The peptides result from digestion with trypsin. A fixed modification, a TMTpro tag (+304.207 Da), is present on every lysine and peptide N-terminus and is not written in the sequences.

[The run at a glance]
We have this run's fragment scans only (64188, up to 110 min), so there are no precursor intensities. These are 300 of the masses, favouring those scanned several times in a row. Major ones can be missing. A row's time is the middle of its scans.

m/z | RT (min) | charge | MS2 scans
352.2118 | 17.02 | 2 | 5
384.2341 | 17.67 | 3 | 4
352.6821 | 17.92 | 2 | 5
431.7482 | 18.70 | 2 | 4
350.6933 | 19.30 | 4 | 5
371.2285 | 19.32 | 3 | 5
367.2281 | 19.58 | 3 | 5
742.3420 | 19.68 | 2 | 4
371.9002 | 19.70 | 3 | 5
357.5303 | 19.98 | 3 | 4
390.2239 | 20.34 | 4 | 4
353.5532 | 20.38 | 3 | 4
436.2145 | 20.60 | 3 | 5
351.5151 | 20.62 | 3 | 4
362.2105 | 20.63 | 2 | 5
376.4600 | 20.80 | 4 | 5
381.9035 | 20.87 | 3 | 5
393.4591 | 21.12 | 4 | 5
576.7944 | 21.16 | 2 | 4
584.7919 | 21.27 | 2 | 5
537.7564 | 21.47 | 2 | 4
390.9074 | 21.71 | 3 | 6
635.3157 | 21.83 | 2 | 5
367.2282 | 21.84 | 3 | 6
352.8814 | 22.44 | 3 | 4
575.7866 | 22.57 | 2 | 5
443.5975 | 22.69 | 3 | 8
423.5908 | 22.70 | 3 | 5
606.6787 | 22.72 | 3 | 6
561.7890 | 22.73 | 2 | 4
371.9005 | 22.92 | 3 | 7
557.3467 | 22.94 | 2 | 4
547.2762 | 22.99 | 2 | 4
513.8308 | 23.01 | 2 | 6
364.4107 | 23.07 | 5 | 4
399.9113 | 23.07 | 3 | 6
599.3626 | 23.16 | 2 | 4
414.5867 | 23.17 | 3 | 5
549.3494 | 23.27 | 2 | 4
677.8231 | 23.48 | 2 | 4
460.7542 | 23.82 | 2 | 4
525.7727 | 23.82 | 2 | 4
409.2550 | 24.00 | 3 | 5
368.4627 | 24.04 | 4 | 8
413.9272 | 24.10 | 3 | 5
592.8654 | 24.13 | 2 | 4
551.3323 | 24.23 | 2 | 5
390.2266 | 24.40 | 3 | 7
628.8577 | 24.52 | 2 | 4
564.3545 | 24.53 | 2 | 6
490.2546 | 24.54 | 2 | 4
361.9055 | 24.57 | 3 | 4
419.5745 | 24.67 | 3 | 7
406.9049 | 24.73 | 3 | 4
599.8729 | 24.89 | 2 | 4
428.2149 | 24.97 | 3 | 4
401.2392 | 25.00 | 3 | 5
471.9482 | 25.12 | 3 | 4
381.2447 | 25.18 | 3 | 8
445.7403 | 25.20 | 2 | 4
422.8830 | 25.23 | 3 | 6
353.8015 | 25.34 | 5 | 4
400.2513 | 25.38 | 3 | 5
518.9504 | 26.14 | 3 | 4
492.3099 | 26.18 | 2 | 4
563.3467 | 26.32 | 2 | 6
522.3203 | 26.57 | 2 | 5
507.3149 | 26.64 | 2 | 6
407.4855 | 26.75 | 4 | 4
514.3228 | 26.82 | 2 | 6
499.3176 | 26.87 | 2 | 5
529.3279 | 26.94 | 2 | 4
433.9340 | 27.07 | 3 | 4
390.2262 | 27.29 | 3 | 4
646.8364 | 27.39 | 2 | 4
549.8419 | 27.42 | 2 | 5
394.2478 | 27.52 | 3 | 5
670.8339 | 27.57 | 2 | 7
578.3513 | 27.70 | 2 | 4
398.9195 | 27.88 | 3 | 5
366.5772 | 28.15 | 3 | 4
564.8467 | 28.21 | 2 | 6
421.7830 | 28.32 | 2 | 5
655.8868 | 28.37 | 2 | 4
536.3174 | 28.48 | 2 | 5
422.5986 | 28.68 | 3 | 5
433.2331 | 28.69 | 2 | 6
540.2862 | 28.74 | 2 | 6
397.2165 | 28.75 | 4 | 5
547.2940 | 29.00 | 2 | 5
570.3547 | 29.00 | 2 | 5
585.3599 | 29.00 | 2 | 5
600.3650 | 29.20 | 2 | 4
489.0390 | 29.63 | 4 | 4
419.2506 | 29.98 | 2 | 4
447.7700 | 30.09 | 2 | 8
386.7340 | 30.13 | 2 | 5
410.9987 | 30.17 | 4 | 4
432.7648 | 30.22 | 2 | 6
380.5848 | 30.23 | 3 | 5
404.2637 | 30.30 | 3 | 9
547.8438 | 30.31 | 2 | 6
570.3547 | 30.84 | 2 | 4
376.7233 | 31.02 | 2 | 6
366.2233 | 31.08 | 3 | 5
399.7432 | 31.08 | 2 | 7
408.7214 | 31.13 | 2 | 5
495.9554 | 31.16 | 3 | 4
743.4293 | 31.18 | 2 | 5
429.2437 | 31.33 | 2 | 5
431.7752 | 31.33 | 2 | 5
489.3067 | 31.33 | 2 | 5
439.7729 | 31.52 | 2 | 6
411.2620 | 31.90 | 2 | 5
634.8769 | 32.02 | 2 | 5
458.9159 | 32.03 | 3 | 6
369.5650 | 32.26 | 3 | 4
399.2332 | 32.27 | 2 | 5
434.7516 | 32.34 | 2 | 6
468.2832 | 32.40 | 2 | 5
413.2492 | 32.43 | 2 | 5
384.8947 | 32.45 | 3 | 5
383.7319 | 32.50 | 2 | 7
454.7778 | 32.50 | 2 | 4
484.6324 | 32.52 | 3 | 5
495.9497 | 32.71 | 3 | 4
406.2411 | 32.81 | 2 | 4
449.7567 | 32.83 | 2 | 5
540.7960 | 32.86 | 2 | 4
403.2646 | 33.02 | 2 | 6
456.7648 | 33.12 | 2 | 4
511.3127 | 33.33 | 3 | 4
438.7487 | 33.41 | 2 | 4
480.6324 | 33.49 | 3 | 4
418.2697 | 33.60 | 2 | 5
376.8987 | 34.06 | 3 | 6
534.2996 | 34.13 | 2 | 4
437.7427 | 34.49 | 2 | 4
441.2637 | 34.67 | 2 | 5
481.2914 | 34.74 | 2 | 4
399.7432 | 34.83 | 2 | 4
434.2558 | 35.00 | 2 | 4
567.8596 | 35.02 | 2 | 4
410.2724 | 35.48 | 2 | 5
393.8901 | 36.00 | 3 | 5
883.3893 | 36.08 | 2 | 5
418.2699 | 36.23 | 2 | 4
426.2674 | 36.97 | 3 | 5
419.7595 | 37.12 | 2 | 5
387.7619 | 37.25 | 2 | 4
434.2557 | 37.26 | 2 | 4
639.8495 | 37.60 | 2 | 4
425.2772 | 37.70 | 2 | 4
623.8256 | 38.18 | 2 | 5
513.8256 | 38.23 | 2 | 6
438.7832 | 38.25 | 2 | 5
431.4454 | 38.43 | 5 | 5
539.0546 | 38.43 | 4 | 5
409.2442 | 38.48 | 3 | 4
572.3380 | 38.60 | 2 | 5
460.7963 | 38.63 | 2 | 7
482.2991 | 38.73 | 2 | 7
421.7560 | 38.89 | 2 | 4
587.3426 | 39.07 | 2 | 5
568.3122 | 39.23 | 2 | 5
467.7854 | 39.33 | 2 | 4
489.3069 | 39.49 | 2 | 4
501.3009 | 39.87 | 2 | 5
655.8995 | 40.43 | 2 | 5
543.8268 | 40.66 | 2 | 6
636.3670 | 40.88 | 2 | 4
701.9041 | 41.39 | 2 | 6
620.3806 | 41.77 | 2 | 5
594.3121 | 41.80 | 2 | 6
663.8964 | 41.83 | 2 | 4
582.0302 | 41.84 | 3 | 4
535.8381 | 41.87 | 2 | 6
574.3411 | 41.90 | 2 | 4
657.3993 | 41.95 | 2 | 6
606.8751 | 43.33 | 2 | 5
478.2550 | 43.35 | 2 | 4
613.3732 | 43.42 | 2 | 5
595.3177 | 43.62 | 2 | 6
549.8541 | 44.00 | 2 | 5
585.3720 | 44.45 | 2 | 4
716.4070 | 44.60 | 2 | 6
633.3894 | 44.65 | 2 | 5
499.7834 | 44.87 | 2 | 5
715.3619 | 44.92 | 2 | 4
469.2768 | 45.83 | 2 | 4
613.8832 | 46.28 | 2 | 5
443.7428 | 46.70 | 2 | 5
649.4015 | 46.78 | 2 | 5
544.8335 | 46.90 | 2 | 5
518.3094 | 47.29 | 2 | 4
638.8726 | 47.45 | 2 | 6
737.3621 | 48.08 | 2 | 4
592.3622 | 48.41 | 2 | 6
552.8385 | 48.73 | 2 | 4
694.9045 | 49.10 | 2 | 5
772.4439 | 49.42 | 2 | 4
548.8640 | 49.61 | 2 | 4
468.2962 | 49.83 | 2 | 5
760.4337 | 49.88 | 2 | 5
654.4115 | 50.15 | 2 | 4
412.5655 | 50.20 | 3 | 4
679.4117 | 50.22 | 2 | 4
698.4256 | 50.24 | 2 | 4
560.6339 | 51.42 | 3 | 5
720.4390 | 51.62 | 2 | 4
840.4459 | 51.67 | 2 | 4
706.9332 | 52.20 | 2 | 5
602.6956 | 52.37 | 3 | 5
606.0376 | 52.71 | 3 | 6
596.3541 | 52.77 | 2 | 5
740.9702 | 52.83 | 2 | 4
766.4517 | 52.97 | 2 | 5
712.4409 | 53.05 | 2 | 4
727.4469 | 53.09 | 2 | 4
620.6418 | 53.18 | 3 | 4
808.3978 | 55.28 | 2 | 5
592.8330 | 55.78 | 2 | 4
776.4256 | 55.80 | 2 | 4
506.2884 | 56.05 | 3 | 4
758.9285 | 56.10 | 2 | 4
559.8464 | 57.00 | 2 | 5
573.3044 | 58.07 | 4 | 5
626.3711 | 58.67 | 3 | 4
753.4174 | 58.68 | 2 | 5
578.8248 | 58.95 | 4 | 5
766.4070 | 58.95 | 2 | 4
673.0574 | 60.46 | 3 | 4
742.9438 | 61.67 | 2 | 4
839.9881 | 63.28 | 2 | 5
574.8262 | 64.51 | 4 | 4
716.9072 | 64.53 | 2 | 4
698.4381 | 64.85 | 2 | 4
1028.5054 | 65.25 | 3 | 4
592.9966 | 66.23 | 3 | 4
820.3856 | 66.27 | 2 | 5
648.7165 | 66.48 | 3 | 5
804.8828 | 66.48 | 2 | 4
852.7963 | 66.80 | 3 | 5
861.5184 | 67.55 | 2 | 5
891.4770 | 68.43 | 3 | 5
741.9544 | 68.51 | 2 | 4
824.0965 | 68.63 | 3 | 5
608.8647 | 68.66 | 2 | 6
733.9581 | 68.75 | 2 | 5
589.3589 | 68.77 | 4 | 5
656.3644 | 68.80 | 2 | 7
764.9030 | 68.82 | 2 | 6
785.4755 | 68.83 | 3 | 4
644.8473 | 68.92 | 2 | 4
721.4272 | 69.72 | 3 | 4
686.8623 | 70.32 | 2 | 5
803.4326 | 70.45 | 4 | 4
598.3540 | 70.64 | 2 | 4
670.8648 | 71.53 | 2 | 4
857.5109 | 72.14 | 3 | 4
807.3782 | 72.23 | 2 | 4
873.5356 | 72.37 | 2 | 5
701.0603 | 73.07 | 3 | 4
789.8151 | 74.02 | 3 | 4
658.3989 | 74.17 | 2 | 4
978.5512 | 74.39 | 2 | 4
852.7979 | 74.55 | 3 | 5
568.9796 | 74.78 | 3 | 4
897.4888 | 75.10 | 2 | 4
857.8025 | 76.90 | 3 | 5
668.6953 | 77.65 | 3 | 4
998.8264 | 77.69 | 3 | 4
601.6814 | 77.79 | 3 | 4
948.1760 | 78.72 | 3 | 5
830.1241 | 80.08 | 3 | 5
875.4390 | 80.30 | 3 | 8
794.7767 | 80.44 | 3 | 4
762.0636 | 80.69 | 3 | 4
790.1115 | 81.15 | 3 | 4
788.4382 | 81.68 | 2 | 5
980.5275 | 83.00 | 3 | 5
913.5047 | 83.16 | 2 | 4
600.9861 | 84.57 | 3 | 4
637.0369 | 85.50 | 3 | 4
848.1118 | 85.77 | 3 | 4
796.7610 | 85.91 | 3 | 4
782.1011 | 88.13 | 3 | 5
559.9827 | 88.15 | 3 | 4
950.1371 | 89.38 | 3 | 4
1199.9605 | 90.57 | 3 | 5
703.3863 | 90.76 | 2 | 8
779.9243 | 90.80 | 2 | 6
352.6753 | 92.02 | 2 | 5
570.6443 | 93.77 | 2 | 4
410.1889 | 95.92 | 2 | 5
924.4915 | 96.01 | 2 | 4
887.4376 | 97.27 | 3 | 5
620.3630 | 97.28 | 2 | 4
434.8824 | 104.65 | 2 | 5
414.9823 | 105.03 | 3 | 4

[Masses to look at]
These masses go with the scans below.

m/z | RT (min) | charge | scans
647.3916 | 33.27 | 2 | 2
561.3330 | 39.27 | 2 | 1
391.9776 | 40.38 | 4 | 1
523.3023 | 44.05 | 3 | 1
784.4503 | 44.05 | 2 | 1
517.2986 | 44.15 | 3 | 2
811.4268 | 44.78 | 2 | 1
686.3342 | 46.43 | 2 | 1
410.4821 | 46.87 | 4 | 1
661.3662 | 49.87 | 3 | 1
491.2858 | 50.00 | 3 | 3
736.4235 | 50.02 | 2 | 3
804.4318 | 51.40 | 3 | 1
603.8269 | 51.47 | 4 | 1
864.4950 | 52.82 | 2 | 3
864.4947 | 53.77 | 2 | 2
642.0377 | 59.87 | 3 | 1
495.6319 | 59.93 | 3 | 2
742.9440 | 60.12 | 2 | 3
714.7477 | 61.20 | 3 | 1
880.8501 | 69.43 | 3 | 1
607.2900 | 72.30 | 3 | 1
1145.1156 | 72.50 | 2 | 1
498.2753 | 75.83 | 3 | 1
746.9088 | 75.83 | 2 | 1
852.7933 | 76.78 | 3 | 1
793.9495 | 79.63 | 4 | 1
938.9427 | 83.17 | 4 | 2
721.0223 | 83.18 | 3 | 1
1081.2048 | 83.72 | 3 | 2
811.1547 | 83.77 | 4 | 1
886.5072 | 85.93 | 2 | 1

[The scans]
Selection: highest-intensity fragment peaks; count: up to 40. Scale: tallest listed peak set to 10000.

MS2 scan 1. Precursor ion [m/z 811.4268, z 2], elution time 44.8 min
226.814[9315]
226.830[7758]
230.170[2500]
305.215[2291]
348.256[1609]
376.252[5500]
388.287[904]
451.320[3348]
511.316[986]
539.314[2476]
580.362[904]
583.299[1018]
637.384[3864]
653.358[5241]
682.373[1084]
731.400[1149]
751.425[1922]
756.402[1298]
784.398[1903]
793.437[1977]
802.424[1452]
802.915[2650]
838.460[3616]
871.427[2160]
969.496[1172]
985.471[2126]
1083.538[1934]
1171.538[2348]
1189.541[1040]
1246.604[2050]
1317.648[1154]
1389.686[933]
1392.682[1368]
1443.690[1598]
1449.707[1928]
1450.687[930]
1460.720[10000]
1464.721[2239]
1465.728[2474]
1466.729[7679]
Annotation: 451.320 y1, 580.362 y2, 637.384 y3, 751.425 y4, 838.460 y5, 969.496 y6, 1083.538 y7, 1246.604 y8, 376.252 b1, 539.314 b2, 653.358 b3, 784.398 b4, 871.427 b5, 985.471 b6, 1171.538 b8, 348.256 a1, 511.316 a2, 756.402 a4, 802.424 prec-H2O²⁺, 802.915 prec-NH3²⁺, 305.215 whole tag
Possible peptides:
#1 AYNMSNGEK | 99%

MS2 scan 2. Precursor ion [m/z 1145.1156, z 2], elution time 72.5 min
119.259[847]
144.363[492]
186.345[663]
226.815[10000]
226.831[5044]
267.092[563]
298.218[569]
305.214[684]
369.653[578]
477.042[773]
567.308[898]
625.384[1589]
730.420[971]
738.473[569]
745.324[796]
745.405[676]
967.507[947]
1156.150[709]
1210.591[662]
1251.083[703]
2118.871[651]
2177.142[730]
Annotation: 625.384 y3, 738.473 y4, 567.308 b2, 967.507 b6, 1210.591 b8, 305.214 whole tag
Possible peptides:
#1 FDTIADNENLNISSK | 90%

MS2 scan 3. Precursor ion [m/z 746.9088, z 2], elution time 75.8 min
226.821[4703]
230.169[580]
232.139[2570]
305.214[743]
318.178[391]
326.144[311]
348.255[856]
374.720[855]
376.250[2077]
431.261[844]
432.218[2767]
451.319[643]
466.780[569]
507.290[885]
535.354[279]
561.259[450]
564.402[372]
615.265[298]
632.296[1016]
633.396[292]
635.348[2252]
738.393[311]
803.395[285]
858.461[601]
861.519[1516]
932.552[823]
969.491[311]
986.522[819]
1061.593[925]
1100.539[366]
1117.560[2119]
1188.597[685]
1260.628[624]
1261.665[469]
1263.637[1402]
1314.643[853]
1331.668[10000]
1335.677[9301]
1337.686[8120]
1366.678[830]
Annotation: 232.139 y2, 432.218 y4, 561.259 y5, 632.296 y6, 858.461 y8, 986.522 y9, 1117.560 y10, 376.250 b1, 507.290 b2, 635.348 b3, 861.519 b5, 932.552 b6, 1061.593 b7, 1261.665 b9, 615.265 y6-NH3, 969.491 y9-NH3, 1100.539 y10-NH3, 348.255 a1, 738.393 prec-NH3²⁺, 305.214 whole tag
Possible peptides:
#1 AMQLIAEAEGR | 99%

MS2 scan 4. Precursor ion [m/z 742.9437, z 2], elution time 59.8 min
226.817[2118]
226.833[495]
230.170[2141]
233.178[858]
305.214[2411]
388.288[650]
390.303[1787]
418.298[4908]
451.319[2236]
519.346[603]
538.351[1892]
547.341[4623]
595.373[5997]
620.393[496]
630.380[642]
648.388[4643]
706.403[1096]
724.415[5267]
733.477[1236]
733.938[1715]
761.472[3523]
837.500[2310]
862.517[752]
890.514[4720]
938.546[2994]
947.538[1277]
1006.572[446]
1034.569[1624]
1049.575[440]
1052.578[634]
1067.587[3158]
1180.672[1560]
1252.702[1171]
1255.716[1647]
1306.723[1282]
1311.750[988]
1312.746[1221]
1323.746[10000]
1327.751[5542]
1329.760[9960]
Annotation: 451.319 y1, 538.351 y2, 595.373 y3, 724.415 y4, 837.500 y5, 938.546 y6, 1067.587 y7, 418.298 b1, 547.341 b2, 648.388 b3, 761.472 b4, 890.514 b5, 947.538 b6, 1034.569 b7, 706.403 y4-H2O, 1049.575 y7-H2O, 630.380 b3-H2O, 390.303 a1, 519.346 a2, 620.393 a3, 733.477 a4, 862.517 a5, 1006.572 a7, 733.938 prec-H2O²⁺, 305.214 whole tag
Possible peptides:
#1 LETIEGSK | 99%

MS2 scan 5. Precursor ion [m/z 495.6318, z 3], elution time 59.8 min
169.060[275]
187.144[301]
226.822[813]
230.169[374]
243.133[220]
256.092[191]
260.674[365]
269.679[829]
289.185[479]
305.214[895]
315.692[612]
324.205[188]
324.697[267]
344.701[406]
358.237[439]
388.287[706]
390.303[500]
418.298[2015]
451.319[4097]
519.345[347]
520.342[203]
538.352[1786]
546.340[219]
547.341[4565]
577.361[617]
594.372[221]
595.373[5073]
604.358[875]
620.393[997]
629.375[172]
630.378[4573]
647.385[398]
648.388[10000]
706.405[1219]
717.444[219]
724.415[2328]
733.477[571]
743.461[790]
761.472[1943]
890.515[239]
The same neutral mass as scan 4, at another charge and at about the same time. Shared peaks include that scan's b2, b3, b4, b5, y1, y2, y3 and y4.
Annotation: 451.319 y1, 538.352 y2, 269.679 y2²⁺, 595.373 y3, 724.415 y4, 418.298 b1, 547.341 b2, 648.388 b3, 761.472 b4, 890.515 b5, 520.342 y2-H2O, 260.674 y2-H2O²⁺, 577.361 y3-H2O, 289.185 y3-H2O²⁺, 706.405 y4-H2O, 630.378 b3-H2O, 743.461 b4-H2O, 390.303 a1, 519.345 a2, 620.393 a3, 733.477 a4, 243.133 internal IE, 305.214 whole tag
Possible peptides:
#1 LETIEGSK | 99%

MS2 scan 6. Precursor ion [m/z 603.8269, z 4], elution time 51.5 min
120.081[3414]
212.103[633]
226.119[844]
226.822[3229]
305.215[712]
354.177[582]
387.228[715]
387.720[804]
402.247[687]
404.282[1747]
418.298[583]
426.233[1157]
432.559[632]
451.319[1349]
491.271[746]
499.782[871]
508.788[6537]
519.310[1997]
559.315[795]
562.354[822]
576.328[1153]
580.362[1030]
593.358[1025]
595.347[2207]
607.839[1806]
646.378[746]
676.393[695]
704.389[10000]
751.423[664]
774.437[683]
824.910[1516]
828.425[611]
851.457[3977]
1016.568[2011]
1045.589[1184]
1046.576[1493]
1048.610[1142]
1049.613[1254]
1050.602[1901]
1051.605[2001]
Annotation: 451.319 y1, 580.362 y2, 404.282 b1, 519.310 b2, 576.328 b3, 704.389 b4, 851.457 b5, 562.354 y2-H2O, 676.393 a4, 212.103 internal NP, 226.119 internal PQ, 354.177 internal PQQ, 120.081 F immonium, 305.215 whole tag
Possible peptides:
#1 VDGQFIANPTPQQMEK as its M+1 isotope | 85%

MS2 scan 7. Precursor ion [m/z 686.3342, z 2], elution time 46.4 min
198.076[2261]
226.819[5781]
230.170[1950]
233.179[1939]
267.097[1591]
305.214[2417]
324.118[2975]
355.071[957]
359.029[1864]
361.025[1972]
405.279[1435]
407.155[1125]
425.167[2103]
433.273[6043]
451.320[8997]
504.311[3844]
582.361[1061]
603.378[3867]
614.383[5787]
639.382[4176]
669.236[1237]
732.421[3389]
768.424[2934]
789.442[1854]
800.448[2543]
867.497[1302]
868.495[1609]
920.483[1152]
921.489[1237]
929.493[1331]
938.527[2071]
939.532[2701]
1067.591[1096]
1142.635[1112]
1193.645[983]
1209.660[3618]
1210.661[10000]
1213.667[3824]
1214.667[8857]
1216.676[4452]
Annotation: no assignments
Possible peptides: no confident match

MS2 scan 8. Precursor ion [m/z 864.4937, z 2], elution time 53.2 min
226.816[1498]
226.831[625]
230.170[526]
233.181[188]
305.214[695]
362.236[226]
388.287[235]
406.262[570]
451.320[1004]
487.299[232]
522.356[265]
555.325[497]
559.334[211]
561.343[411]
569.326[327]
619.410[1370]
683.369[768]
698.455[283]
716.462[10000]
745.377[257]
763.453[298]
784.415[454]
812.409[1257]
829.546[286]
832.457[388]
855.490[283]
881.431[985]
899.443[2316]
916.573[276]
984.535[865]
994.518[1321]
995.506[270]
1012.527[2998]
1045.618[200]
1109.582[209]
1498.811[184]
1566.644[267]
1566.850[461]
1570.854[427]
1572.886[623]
Annotation: 451.320 y1, 522.356 y2, 619.410 y3, 716.462 y4, 829.546 y5, 916.573 y6, 1045.618 y7, 406.262 b1, 569.326 b2, 683.369 b3, 812.409 b4, 899.443 b5, 1012.527 b6, 1109.582 b7, 698.455 y4-H2O, 881.431 b5-H2O, 994.518 b6-H2O, 995.506 b6-NH3, 784.415 a4, 984.535 a6, 855.490 prec-H2O²⁺, 305.214 whole tag
Possible peptides:
#1 TYNESLPPAK | 99%

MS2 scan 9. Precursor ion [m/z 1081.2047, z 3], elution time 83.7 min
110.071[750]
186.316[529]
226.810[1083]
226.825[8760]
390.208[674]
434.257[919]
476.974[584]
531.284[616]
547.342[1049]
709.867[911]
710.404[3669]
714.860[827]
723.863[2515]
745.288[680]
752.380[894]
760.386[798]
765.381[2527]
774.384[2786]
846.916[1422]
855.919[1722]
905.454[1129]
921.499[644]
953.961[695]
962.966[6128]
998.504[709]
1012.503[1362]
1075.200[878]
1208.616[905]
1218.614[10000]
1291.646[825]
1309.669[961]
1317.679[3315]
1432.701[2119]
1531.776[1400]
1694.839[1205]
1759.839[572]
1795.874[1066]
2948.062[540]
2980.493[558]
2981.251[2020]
Annotation: 390.208 y4, 1218.614 y12, 1317.679 y13, 1432.701 y14, 1531.776 y15, 1694.839 y16, 1795.874 y17, 434.257 b1, 547.342 b2, 710.404 b3, 921.499 b5, 1208.616 b8, 1309.669 b9, 723.863 b10²⁺, 774.384 b11²⁺, 855.919 b12²⁺, 905.454 b13²⁺, 962.966 b14²⁺, 1012.503 b15²⁺, 1291.646 b9-H2O, 714.860 b10-H2O²⁺, 765.381 b11-H2O²⁺, 846.916 b12-H2O²⁺, 953.961 b14-H2O²⁺, 1075.200 prec-H2O³⁺, 110.071 H immonium
Possible peptides:
#1 EIYPNGTETHTYVDVPGLSTMLEGASR | 99%

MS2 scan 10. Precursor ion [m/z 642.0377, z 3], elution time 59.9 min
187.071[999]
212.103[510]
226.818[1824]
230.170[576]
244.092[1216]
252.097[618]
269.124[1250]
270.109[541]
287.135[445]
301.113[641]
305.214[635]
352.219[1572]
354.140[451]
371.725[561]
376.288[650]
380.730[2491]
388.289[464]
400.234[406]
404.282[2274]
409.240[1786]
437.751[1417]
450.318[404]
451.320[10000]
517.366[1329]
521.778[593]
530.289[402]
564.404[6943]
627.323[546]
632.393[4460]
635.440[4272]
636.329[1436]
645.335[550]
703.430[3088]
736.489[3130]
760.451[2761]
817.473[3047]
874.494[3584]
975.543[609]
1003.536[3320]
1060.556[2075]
Annotation: 451.320 y1, 564.404 y2, 635.440 y3, 736.489 y4, 404.282 b1, 517.366 b2, 632.393 b3, 703.430 b4, 760.451 b5, 817.473 b6, 874.494 b7, 1003.536 b8, 1060.556 b9, 376.288 a1, 975.543 a8, 187.071 internal DA, 244.092 internal DAG, 269.124 internal GQT-H2O, 287.135 internal GQT, 301.113 internal DAGG, 305.214 whole tag
Possible peptides:
#1 VLDAGGGEGQTAIK | 99%

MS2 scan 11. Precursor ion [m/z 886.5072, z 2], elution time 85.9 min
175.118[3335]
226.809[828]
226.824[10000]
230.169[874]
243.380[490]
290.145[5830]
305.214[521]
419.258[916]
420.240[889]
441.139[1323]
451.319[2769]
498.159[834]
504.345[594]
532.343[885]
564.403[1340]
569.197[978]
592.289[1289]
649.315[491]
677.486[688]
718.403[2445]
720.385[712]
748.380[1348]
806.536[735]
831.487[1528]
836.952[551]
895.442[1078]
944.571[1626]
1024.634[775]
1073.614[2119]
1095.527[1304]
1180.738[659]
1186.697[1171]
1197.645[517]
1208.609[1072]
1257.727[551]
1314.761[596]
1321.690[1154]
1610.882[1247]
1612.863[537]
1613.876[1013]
Annotation: 451.319 y1, 564.403 y2, 677.486 y3, 806.536 y4, 1024.634 y6, 420.240 b1, 592.289 b3, 649.315 b4, 748.380 b5, 895.442 b6, 1095.527 b8, 1208.609 b9, 1321.690 b10, 720.385 a5, 305.214 whole tag
Possible peptides:
#1 DGDGVFAELLK | 99%

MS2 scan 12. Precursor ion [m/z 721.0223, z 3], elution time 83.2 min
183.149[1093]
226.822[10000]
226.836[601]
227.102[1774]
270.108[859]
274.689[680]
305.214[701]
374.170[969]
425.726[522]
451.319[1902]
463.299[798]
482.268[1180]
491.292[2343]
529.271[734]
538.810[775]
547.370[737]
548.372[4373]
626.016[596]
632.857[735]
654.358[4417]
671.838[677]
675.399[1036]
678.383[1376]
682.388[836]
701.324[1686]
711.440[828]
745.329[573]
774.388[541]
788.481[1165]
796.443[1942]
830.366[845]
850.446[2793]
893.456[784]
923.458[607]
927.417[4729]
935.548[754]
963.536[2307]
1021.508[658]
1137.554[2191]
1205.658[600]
Annotation: 701.324 y5, 830.366 y6, 927.417 y7, 1137.554 y9, 491.292 b1, 654.358 b2, 923.458 b5, 374.170 y3-NH3, 463.299 a1, 270.108 internal PDG, 305.214 whole tag
Possible peptides:
#1 WYPDGTPLPEFYSER | 99%

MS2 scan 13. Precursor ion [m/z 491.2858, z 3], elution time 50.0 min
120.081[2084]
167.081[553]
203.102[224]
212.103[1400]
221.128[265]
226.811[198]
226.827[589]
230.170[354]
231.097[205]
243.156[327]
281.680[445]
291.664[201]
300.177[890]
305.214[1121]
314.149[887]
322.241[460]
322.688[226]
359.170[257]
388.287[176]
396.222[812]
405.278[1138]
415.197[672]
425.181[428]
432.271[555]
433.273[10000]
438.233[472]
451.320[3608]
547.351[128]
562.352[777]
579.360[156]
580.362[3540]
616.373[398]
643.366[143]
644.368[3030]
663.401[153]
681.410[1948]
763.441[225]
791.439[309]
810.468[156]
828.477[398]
Annotation: 451.320 y1, 580.362 y2, 681.410 y3, 828.477 y4, 433.273 b1, 644.368 b3, 791.439 b4, 562.352 y2-H2O, 281.680 y2-H2O²⁺, 663.401 y3-H2O, 810.468 y4-H2O, 405.278 a1, 616.373 a3, 763.441 a4, 203.102 internal TE-CO, 212.103 internal PN, 231.097 internal TE, 359.170 internal PNF, 120.081 F immonium, 305.214 whole tag
Possible peptides:
#1 QPNFTEK | 99%

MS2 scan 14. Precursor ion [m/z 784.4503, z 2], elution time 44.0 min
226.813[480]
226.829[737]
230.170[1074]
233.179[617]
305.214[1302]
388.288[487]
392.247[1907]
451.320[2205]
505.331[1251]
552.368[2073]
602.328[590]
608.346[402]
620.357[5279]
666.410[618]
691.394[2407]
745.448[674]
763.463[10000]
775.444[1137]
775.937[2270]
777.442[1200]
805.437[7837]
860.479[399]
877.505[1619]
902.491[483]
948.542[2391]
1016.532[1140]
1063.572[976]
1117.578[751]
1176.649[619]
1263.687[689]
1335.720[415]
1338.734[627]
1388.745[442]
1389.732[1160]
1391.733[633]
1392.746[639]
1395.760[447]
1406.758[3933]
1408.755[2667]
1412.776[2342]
Annotation: 451.320 y1, 552.368 y2, 666.410 y3, 763.463 y4, 877.505 y5, 948.542 y6, 1063.572 y7, 1176.649 y8, 392.247 b1, 505.331 b2, 620.357 b3, 691.394 b4, 805.437 b5, 902.491 b6, 1016.532 b7, 1117.578 b8, 745.448 y4-H2O, 860.479 y5-NH3, 777.442 a5, 775.444 prec-H2O²⁺, 775.937 prec-NH3²⁺, 305.214 whole tag
Possible peptides:
#1 SLDANPNTK | 99%

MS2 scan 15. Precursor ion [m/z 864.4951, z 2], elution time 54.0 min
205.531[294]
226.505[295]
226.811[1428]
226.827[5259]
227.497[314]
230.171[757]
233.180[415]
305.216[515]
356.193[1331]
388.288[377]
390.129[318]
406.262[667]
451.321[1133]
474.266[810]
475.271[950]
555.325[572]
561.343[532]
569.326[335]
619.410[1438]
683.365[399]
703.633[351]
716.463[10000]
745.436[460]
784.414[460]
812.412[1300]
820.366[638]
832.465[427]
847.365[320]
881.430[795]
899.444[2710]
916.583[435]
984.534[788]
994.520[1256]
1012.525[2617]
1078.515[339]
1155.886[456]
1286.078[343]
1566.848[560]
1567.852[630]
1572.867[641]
The same precursor as scan 8. Shared peaks include scan 8's b3, b4, b5, b6, y1, y3, y4 and y6.
Annotation: 451.321 y1, 619.410 y3, 716.463 y4, 916.583 y6, 406.262 b1, 569.326 b2, 683.365 b3, 812.412 b4, 899.444 b5, 1012.525 b6, 881.430 b5-H2O, 994.520 b6-H2O, 784.414 a4, 984.534 a6, 305.216 whole tag
Possible peptides:
#1 TYNESLPPAK | 99%

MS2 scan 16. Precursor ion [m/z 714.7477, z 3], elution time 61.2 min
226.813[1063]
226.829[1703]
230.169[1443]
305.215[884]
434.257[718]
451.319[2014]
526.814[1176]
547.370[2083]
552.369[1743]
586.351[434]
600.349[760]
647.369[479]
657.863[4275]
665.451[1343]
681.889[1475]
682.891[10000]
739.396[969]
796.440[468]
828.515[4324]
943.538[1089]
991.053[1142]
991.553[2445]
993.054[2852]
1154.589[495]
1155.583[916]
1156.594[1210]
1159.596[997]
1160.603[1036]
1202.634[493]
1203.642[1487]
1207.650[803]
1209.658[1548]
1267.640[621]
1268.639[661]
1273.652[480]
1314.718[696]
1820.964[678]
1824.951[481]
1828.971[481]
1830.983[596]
Annotation: 451.319 y1, 552.369 y2, 665.451 y3, 828.515 y4, 943.538 y5, 434.257 b1, 526.814 b4²⁺, 600.349 b5²⁺, 1314.718 b6, 657.863 b6²⁺, 739.396 b7²⁺, 1202.634 y7-NH3, 305.215 whole tag
Possible peptides:
#1 EKGEFN[Deamidated]YLTK | 99%

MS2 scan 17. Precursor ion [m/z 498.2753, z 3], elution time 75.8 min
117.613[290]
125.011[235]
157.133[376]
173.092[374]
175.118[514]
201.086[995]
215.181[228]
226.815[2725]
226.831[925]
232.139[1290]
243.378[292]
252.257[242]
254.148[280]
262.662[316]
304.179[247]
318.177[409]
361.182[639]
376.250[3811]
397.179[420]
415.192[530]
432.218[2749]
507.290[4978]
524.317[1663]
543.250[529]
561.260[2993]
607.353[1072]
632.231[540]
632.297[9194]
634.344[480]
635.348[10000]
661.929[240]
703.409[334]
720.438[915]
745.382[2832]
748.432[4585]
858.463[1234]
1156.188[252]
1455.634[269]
The same neutral mass as scan 3, at another charge and at about the same time. Recurring here: scan 3's b1, b2, b3, y2, y4, y5, y6 and y8.
Annotation: 175.118 y1, 232.139 y2, 361.182 y3, 432.218 y4, 561.260 y5, 632.297 y6, 745.382 y7, 858.463 y8, 376.250 b1, 507.290 b2, 635.348 b3, 748.432 b4, 415.192 y4-NH3, 543.250 y5-H2O, 607.353 a3, 720.438 a4, 173.092 internal AE-CO, 201.086 internal AE
Possible peptides:
#1 AMQLIAEAEGR | 99%

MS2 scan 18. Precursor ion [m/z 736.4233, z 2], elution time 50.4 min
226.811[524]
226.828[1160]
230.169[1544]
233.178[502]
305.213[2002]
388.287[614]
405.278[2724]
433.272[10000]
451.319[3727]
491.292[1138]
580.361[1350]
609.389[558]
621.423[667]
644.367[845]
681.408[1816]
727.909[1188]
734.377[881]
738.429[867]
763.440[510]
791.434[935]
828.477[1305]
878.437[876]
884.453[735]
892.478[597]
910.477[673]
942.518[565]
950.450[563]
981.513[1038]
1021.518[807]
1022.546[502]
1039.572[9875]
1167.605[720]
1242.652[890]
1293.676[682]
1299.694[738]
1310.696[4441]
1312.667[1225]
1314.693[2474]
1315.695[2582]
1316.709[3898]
Same neutral mass as scan 13, in a different charge state and at about the same time. Recurring here: scan 13's b1, b3, b4, y1, y2, y3 and y4.
Annotation: 451.319 y1, 580.361 y2, 681.408 y3, 828.477 y4, 942.518 y5, 1039.572 y6, 433.272 b1, 644.367 b3, 791.434 b4, 892.478 b5, 1021.518 b6, 1022.546 y6-NH3, 405.278 a1, 763.440 a4, 727.909 prec-NH3²⁺, 305.213 whole tag
Possible peptides:
#1 QPNFTEK | 99%
Probably co-isolated: WAGDESAK (2+, m/z 736.40): 609.389 y3, 734.377 b4, 738.429 y4, 910.477 y6, 950.450 b6, 981.513 y7

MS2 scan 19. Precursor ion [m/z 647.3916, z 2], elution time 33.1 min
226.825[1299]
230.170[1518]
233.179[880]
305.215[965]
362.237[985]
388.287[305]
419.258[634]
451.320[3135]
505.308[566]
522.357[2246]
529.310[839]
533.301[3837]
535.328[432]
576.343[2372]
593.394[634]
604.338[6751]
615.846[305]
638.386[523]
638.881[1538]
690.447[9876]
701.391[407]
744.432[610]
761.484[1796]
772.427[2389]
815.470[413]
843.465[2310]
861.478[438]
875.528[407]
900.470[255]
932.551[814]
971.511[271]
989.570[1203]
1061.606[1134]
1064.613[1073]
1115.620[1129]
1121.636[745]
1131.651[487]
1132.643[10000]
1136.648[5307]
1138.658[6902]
Annotation: 451.320 y1, 522.357 y2, 593.394 y3, 690.447 y4, 761.484 y5, 875.528 y6, 932.551 y7, 362.237 b1, 419.258 b2, 533.301 b3, 604.338 b4, 701.391 b5, 772.427 b6, 843.465 b7, 505.308 a3, 576.343 a4, 744.432 a6, 815.470 a7, 638.386 prec-H2O²⁺, 638.881 prec-NH3²⁺, 305.215 whole tag
Possible peptides:
#1 GGNAPAAK | 99%

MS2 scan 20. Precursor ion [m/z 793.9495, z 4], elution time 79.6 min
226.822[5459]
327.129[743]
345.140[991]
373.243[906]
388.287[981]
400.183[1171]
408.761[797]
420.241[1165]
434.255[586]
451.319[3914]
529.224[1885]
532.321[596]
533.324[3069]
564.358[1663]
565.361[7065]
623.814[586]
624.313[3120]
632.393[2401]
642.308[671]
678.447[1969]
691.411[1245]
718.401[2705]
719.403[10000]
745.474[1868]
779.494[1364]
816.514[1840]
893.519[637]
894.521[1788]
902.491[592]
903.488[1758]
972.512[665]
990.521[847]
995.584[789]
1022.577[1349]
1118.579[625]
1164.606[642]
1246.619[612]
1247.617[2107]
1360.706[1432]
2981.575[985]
Annotation: 451.319 y1, 678.447 y3, 995.584 y6, 434.255 b1, 533.324 b2, 632.393 b3, 745.474 b4, 816.514 b5
Possible peptides:
#1 EVVLAVEGPTAEMKDPYGNIK | 90%
Probably co-isolated: DIWPSSQEIQDTINK (3+, m/z 794.76): 565.361 y2, 719.403 b3, 779.494 y4, 894.521 y5, 903.488 b5, 990.521 b6, 1022.577 y6, 1118.579 b7, 1247.617 b8, 1360.706 b9

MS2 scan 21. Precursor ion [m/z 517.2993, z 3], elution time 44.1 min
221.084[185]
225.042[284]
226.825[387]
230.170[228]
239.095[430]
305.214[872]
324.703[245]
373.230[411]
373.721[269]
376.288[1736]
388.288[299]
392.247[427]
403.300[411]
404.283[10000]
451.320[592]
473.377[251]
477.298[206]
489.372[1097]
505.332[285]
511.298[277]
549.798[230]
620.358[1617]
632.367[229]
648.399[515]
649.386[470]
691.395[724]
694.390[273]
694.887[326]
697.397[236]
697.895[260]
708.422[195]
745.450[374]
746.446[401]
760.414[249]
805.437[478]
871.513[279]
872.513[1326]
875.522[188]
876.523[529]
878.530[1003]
Relative to scan 14, the neutral mass is about 18.01 Da lighter. Recurring here: that scan's b1, b2, b3, b4, b5 and y1. Moved by the same mass: that scan's y3 to 648.399, y4 to 745.450.
Annotation: 451.320 y1, 648.399 y3, 324.703 y3²⁺, 745.450 y4, 373.230 y4²⁺, 392.247 b1, 505.332 b2, 620.358 b3, 691.395 b4, 805.437 b5, 511.298 prec-H2O³⁺, 305.214 whole tag
Possible peptides:
#1 SLDANPNT[Dehydrated]K | 85%

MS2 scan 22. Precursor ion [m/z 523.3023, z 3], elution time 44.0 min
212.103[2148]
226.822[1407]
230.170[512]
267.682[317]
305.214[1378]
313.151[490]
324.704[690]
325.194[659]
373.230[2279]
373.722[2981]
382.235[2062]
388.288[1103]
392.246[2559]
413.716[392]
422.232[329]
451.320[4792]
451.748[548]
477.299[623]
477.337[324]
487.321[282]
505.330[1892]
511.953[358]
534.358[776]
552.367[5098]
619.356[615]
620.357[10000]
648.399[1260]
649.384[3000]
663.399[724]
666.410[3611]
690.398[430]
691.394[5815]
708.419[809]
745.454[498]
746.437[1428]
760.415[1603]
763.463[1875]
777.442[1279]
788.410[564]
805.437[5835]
Same neutral mass as scan 14, in a different charge state and at about the same time. The peaks in common include scan 14's b2, b3, b4, b5, y1, y2, y3 and y4.
Annotation: 451.320 y1, 552.367 y2, 666.410 y3, 763.463 y4, 382.235 y4²⁺, 392.246 b1, 505.330 b2, 620.357 b3, 691.394 b4, 805.437 b5, 534.358 y2-H2O, 267.682 y2-H2O²⁺, 648.399 y3-H2O, 649.384 y3-NH3, 324.704 y3-H2O²⁺, 325.194 y3-NH3²⁺, 745.454 y4-H2O, 746.437 y4-NH3, 373.230 y4-H2O²⁺, 373.722 y4-NH3²⁺, 487.321 b2-H2O, 788.410 b5-NH3, 477.337 a2, 663.399 a4, 777.442 a5, 212.103 internal NP, 313.151 internal PNT, 305.214 whole tag
Possible peptides:
#1 SLDANPNTK | 99%

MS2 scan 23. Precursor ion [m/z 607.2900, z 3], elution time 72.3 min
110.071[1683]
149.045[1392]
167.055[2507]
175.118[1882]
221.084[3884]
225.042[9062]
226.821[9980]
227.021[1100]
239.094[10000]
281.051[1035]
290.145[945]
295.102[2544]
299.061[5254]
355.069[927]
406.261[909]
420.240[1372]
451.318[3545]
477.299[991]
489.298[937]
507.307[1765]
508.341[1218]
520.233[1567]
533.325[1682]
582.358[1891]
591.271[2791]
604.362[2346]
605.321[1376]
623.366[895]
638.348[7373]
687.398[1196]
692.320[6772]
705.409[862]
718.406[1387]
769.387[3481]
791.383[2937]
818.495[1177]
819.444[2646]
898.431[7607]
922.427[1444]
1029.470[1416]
Annotation: 175.118 y1, 290.145 y2, 520.233 y4, 591.271 y5, 692.320 y6, 791.383 y7, 922.427 y8, 406.261 b1, 507.307 b2, 638.348 b3, 769.387 b4, 898.431 b5, 1029.470 b6, 489.298 b2-H2O
Possible peptides:
#1 TTMMEMVTATEDR | 99%

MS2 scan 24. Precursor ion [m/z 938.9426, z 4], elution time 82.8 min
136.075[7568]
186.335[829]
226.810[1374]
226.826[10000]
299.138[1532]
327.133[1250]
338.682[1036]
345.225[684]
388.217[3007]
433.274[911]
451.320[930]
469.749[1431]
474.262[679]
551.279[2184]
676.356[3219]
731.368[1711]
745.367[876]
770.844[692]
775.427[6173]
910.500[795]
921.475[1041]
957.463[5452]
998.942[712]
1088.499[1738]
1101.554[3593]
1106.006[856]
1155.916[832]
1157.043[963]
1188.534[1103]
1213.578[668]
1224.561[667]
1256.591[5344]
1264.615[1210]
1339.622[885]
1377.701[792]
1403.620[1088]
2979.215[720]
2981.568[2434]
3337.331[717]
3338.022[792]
Annotation: 345.225 y3, 474.262 y4, 731.368 y7, 957.463 y9, 1088.499 y10, 1256.591 y12, 1403.620 y13, 770.844 y14²⁺, 1188.534 y21²⁺, 433.274 b1, 676.356 b3, 775.427 b4, 1101.554 b6, 1264.615 b7, 1377.701 b8, 1339.622 y13-CH4SO, 299.138 internal YY-CO, 327.133 internal YY, 136.075 Y immonium
Possible peptides:
#1 QENVYYYITTLNENYHM[Oxidation]PAMPEGAEEGIR | 99%

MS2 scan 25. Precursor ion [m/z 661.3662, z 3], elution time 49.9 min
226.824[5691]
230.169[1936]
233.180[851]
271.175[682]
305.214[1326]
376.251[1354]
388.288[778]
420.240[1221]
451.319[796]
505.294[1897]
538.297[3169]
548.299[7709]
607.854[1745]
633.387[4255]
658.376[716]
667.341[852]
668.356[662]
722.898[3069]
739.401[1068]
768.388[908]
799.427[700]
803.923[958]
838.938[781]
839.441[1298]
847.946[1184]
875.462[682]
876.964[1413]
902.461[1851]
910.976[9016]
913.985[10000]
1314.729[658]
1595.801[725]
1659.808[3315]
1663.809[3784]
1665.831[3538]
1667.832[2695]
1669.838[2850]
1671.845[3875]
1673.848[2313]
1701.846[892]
Annotation: 538.297 y4, 667.341 y5, 768.388 y6, 1314.729 y8, 739.401 y9²⁺, 803.923 y10²⁺, 376.251 b1, 505.294 b2, 668.356 b3, 607.854 b5²⁺, 658.376 b6²⁺, 722.898 b7²⁺, 847.946 b9²⁺, 271.175 y2-NH3, 838.938 b9-H2O²⁺, 839.441 b9-NH3²⁺, 305.214 whole tag
Possible peptides:
#1 AEYNKTEYSLR | 99%

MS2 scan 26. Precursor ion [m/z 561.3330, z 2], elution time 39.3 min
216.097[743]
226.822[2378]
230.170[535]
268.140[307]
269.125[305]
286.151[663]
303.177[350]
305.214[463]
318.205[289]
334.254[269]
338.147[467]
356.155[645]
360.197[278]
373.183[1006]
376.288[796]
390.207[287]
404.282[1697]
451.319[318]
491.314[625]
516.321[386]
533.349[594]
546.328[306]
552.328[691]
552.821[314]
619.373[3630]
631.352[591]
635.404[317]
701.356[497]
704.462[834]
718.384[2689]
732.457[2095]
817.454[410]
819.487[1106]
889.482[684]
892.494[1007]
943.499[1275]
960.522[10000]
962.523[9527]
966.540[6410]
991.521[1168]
Annotation: 303.177 y2, 390.207 y3, 631.352 y6, 718.384 y7, 404.282 b1, 491.314 b2, 619.373 b4, 732.457 b5, 819.487 b6, 286.151 y2-NH3, 373.183 y3-NH3, 701.356 y7-NH3, 376.288 a1, 704.462 a5, 552.328 prec-H2O²⁺, 552.821 prec-NH3²⁺, 216.097 internal SAG, 305.214 whole tag
Possible peptides:
#1 VSAGLSQR | 98%

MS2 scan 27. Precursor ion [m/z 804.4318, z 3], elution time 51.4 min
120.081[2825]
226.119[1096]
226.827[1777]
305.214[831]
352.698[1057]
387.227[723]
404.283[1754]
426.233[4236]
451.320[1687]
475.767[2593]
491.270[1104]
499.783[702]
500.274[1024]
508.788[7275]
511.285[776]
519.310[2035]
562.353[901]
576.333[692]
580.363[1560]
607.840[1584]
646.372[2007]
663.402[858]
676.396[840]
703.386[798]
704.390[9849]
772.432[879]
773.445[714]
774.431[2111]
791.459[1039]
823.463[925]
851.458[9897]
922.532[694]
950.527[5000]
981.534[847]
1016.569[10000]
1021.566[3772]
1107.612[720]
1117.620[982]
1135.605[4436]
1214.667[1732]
Annotation: 451.320 y1, 580.363 y2, 404.283 b1, 519.310 b2, 576.333 b3, 704.390 b4, 851.458 b5, 562.353 y2-H2O, 676.396 a4, 823.463 a5, 120.081 F immonium, 305.214 whole tag
Possible peptides:
#1 VDGQFIANPTPQQMEK | 90%

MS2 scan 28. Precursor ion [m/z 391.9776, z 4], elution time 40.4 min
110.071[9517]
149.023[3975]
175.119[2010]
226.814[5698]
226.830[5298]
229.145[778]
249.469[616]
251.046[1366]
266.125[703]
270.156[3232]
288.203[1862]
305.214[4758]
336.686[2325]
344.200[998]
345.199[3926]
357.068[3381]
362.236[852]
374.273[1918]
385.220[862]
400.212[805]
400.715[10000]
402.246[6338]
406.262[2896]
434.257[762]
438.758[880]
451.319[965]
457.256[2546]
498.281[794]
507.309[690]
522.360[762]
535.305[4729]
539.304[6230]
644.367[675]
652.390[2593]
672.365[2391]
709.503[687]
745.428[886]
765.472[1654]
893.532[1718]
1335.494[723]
Annotation: 175.119 y1, 288.203 y2, 402.246 y3, 539.304 y4, 270.156 y4²⁺, 652.390 y5, 765.472 y6, 893.532 y7, 344.200 y8³⁺, 406.262 b1, 535.305 b2, 672.365 b3, 336.686 b3²⁺, 400.715 b4²⁺, 457.256 b5²⁺, 385.220 y3-NH3, 438.758 y7-NH3²⁺, 507.309 a2, 644.367 a3, 266.125 internal HQ, 110.071 H immonium, 305.214 whole tag
Possible peptides:
#1 TEHQILHNLR | 99%

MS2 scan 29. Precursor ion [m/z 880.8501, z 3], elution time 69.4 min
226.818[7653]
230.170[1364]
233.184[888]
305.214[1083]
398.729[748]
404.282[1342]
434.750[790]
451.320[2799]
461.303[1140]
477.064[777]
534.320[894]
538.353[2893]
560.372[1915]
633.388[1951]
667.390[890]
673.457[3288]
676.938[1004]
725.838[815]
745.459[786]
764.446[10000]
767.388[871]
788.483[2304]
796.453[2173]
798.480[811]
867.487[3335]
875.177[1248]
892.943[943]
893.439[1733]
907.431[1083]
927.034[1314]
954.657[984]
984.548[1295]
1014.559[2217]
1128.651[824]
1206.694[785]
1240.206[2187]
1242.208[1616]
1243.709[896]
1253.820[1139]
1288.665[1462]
Annotation: 451.320 y1, 954.657 y3, 676.938 y7²⁺, 798.480 y9²⁺, 927.034 y12²⁺, 984.548 y13²⁺, 404.282 b1, 461.303 b2, 560.372 b3, 673.457 b4, 788.483 b5, 1288.665 b10, 875.177 prec-NH3³⁺, 305.214 whole tag
Possible peptides:
#1 VGVIN[Deamidated]GAEQDVAEVAKK | 99%

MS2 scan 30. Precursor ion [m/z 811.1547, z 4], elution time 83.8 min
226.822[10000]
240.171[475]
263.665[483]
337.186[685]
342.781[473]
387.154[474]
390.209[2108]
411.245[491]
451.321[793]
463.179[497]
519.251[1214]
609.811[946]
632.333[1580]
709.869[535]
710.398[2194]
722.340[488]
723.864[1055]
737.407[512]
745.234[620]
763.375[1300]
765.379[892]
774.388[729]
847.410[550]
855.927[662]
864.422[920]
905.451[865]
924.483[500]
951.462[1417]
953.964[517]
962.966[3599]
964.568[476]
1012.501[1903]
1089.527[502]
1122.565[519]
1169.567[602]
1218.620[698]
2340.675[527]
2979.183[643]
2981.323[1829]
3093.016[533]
Same neutral mass as scan 9, at another charge and at about the same time. Recurring here: scan 9's b10²⁺, b11²⁺, b12²⁺, b13²⁺, b14²⁺, b15²⁺, y4 and y12.
Annotation: 390.209 y4, 519.251 y5, 632.333 y6, 763.375 y7, 864.422 y8, 951.462 y9, 1218.620 y12, 609.811 y12²⁺, 710.398 b3, 723.864 b10²⁺, 774.388 b11²⁺, 855.927 b12²⁺, 905.451 b13²⁺, 962.966 b14²⁺, 1012.501 b15²⁺, 1089.527 b17²⁺, 765.379 b11-H2O²⁺, 953.964 b14-H2O²⁺
Possible peptides:
#1 EIYPNGTETHTYVDVPGLSTMLEGASR | 99%

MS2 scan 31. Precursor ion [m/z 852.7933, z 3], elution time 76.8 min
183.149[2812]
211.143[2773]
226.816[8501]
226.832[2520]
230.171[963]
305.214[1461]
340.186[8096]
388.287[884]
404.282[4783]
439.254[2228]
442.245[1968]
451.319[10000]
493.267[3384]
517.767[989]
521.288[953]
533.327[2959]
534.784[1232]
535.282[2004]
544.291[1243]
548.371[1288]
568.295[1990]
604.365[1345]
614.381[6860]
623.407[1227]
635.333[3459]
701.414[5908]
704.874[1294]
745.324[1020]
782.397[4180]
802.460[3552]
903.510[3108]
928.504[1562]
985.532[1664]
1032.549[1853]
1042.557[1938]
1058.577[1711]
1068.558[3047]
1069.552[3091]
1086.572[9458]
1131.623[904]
Annotation: 451.319 y1, 614.381 y2, 701.414 y3, 802.460 y4, 903.510 y5, 1032.549 y6, 1131.623 y7, 404.282 b1, 533.327 b2, 604.365 b3, 928.504 b6, 985.532 b7, 1086.572 b8, 1068.558 b8-H2O, 1069.552 b8-NH3, 1058.577 a8, 183.149 internal PI-CO, 211.143 internal PI, 340.186 internal PIE, 439.254 internal PIEV, 568.295 internal PIEVE, 305.214 whole tag
Possible peptides:
#1 VEAD[Dehydrated]LNGTPIEVETTSYK | 85%

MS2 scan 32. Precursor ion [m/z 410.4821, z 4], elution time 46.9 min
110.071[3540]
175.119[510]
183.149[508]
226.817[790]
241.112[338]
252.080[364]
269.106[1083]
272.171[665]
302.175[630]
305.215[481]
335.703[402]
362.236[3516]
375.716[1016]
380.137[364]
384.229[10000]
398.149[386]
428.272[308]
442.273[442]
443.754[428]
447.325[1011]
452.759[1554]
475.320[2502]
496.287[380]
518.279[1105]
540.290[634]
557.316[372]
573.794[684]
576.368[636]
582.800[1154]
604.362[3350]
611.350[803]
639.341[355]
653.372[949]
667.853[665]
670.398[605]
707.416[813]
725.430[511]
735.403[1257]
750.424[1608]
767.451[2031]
Annotation: 175.119 y1, 272.171 y2, 428.272 y3, 557.316 y4, 670.398 y5, 335.703 y5²⁺, 767.451 y6, 384.229 y6²⁺, 452.759 y7²⁺, 302.175 y7³⁺, 518.279 y8²⁺, 582.800 y9²⁺, 639.341 y10²⁺, 362.236 b1, 475.320 b2, 604.362 b3, 735.403 b4, 540.290 y4-NH3, 653.372 y5-NH3, 750.424 y6-NH3, 375.716 y6-NH3²⁺, 443.754 y7-H2O²⁺, 573.794 y9-H2O²⁺, 447.325 a2, 576.368 a3, 241.112 internal MH-CO, 269.106 internal MH, 380.137 internal EMH-H2O, 398.149 internal EMH, 496.287 internal PLER, 110.071 H immonium, 305.215 whole tag
Possible peptides:
#1 GLEMHPLERPR | 99%

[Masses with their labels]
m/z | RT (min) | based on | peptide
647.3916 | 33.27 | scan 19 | GGNAPAAK
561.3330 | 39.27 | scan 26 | VSAGLSQR
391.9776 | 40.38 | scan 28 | TEHQILHNLR
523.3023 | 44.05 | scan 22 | SLDANPNTK
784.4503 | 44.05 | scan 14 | SLDANPNTK
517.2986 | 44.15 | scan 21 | SLDANPNT[Dehydrated]K
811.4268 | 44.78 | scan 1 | AYNMSNGEK
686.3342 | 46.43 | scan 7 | unknown
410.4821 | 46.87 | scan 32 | GLEMHPLERPR
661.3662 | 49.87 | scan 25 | AEYNKTEYSLR
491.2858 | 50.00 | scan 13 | QPNFTEK
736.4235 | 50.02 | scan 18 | QPNFTEK
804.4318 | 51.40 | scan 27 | VDGQFIANPTPQQMEK
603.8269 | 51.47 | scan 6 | VDGQFIANPTPQQMEK as its M+1 isotope
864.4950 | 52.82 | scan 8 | TYNESLPPAK
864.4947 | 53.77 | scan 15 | TYNESLPPAK
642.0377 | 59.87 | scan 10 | VLDAGGGEGQTAIK
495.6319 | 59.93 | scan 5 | LETIEGSK
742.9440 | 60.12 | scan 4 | LETIEGSK
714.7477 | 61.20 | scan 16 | EKGEFN[Deamidated]YLTK
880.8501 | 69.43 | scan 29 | VGVIN[Deamidated]GAEQDVAEVAKK
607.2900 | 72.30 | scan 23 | TTMMEMVTATEDR
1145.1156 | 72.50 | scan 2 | FDTIADNENLNISSK
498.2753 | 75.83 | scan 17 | AMQLIAEAEGR
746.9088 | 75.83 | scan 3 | AMQLIAEAEGR
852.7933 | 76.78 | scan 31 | VEAD[Dehydrated]LNGTPIEVETTSYK
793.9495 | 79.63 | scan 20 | EVVLAVEGPTAEMKDPYGNIK
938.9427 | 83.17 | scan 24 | QENVYYYITTLNENYHM[Oxidation]PAMPEGAEEGIR
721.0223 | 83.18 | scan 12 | WYPDGTPLPEFYSER
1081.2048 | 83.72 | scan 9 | EIYPNGTETHTYVDVPGLSTMLEGASR
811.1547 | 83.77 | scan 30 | EIYPNGTETHTYVDVPGLSTMLEGASR
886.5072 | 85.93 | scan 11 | DGDGVFAELLK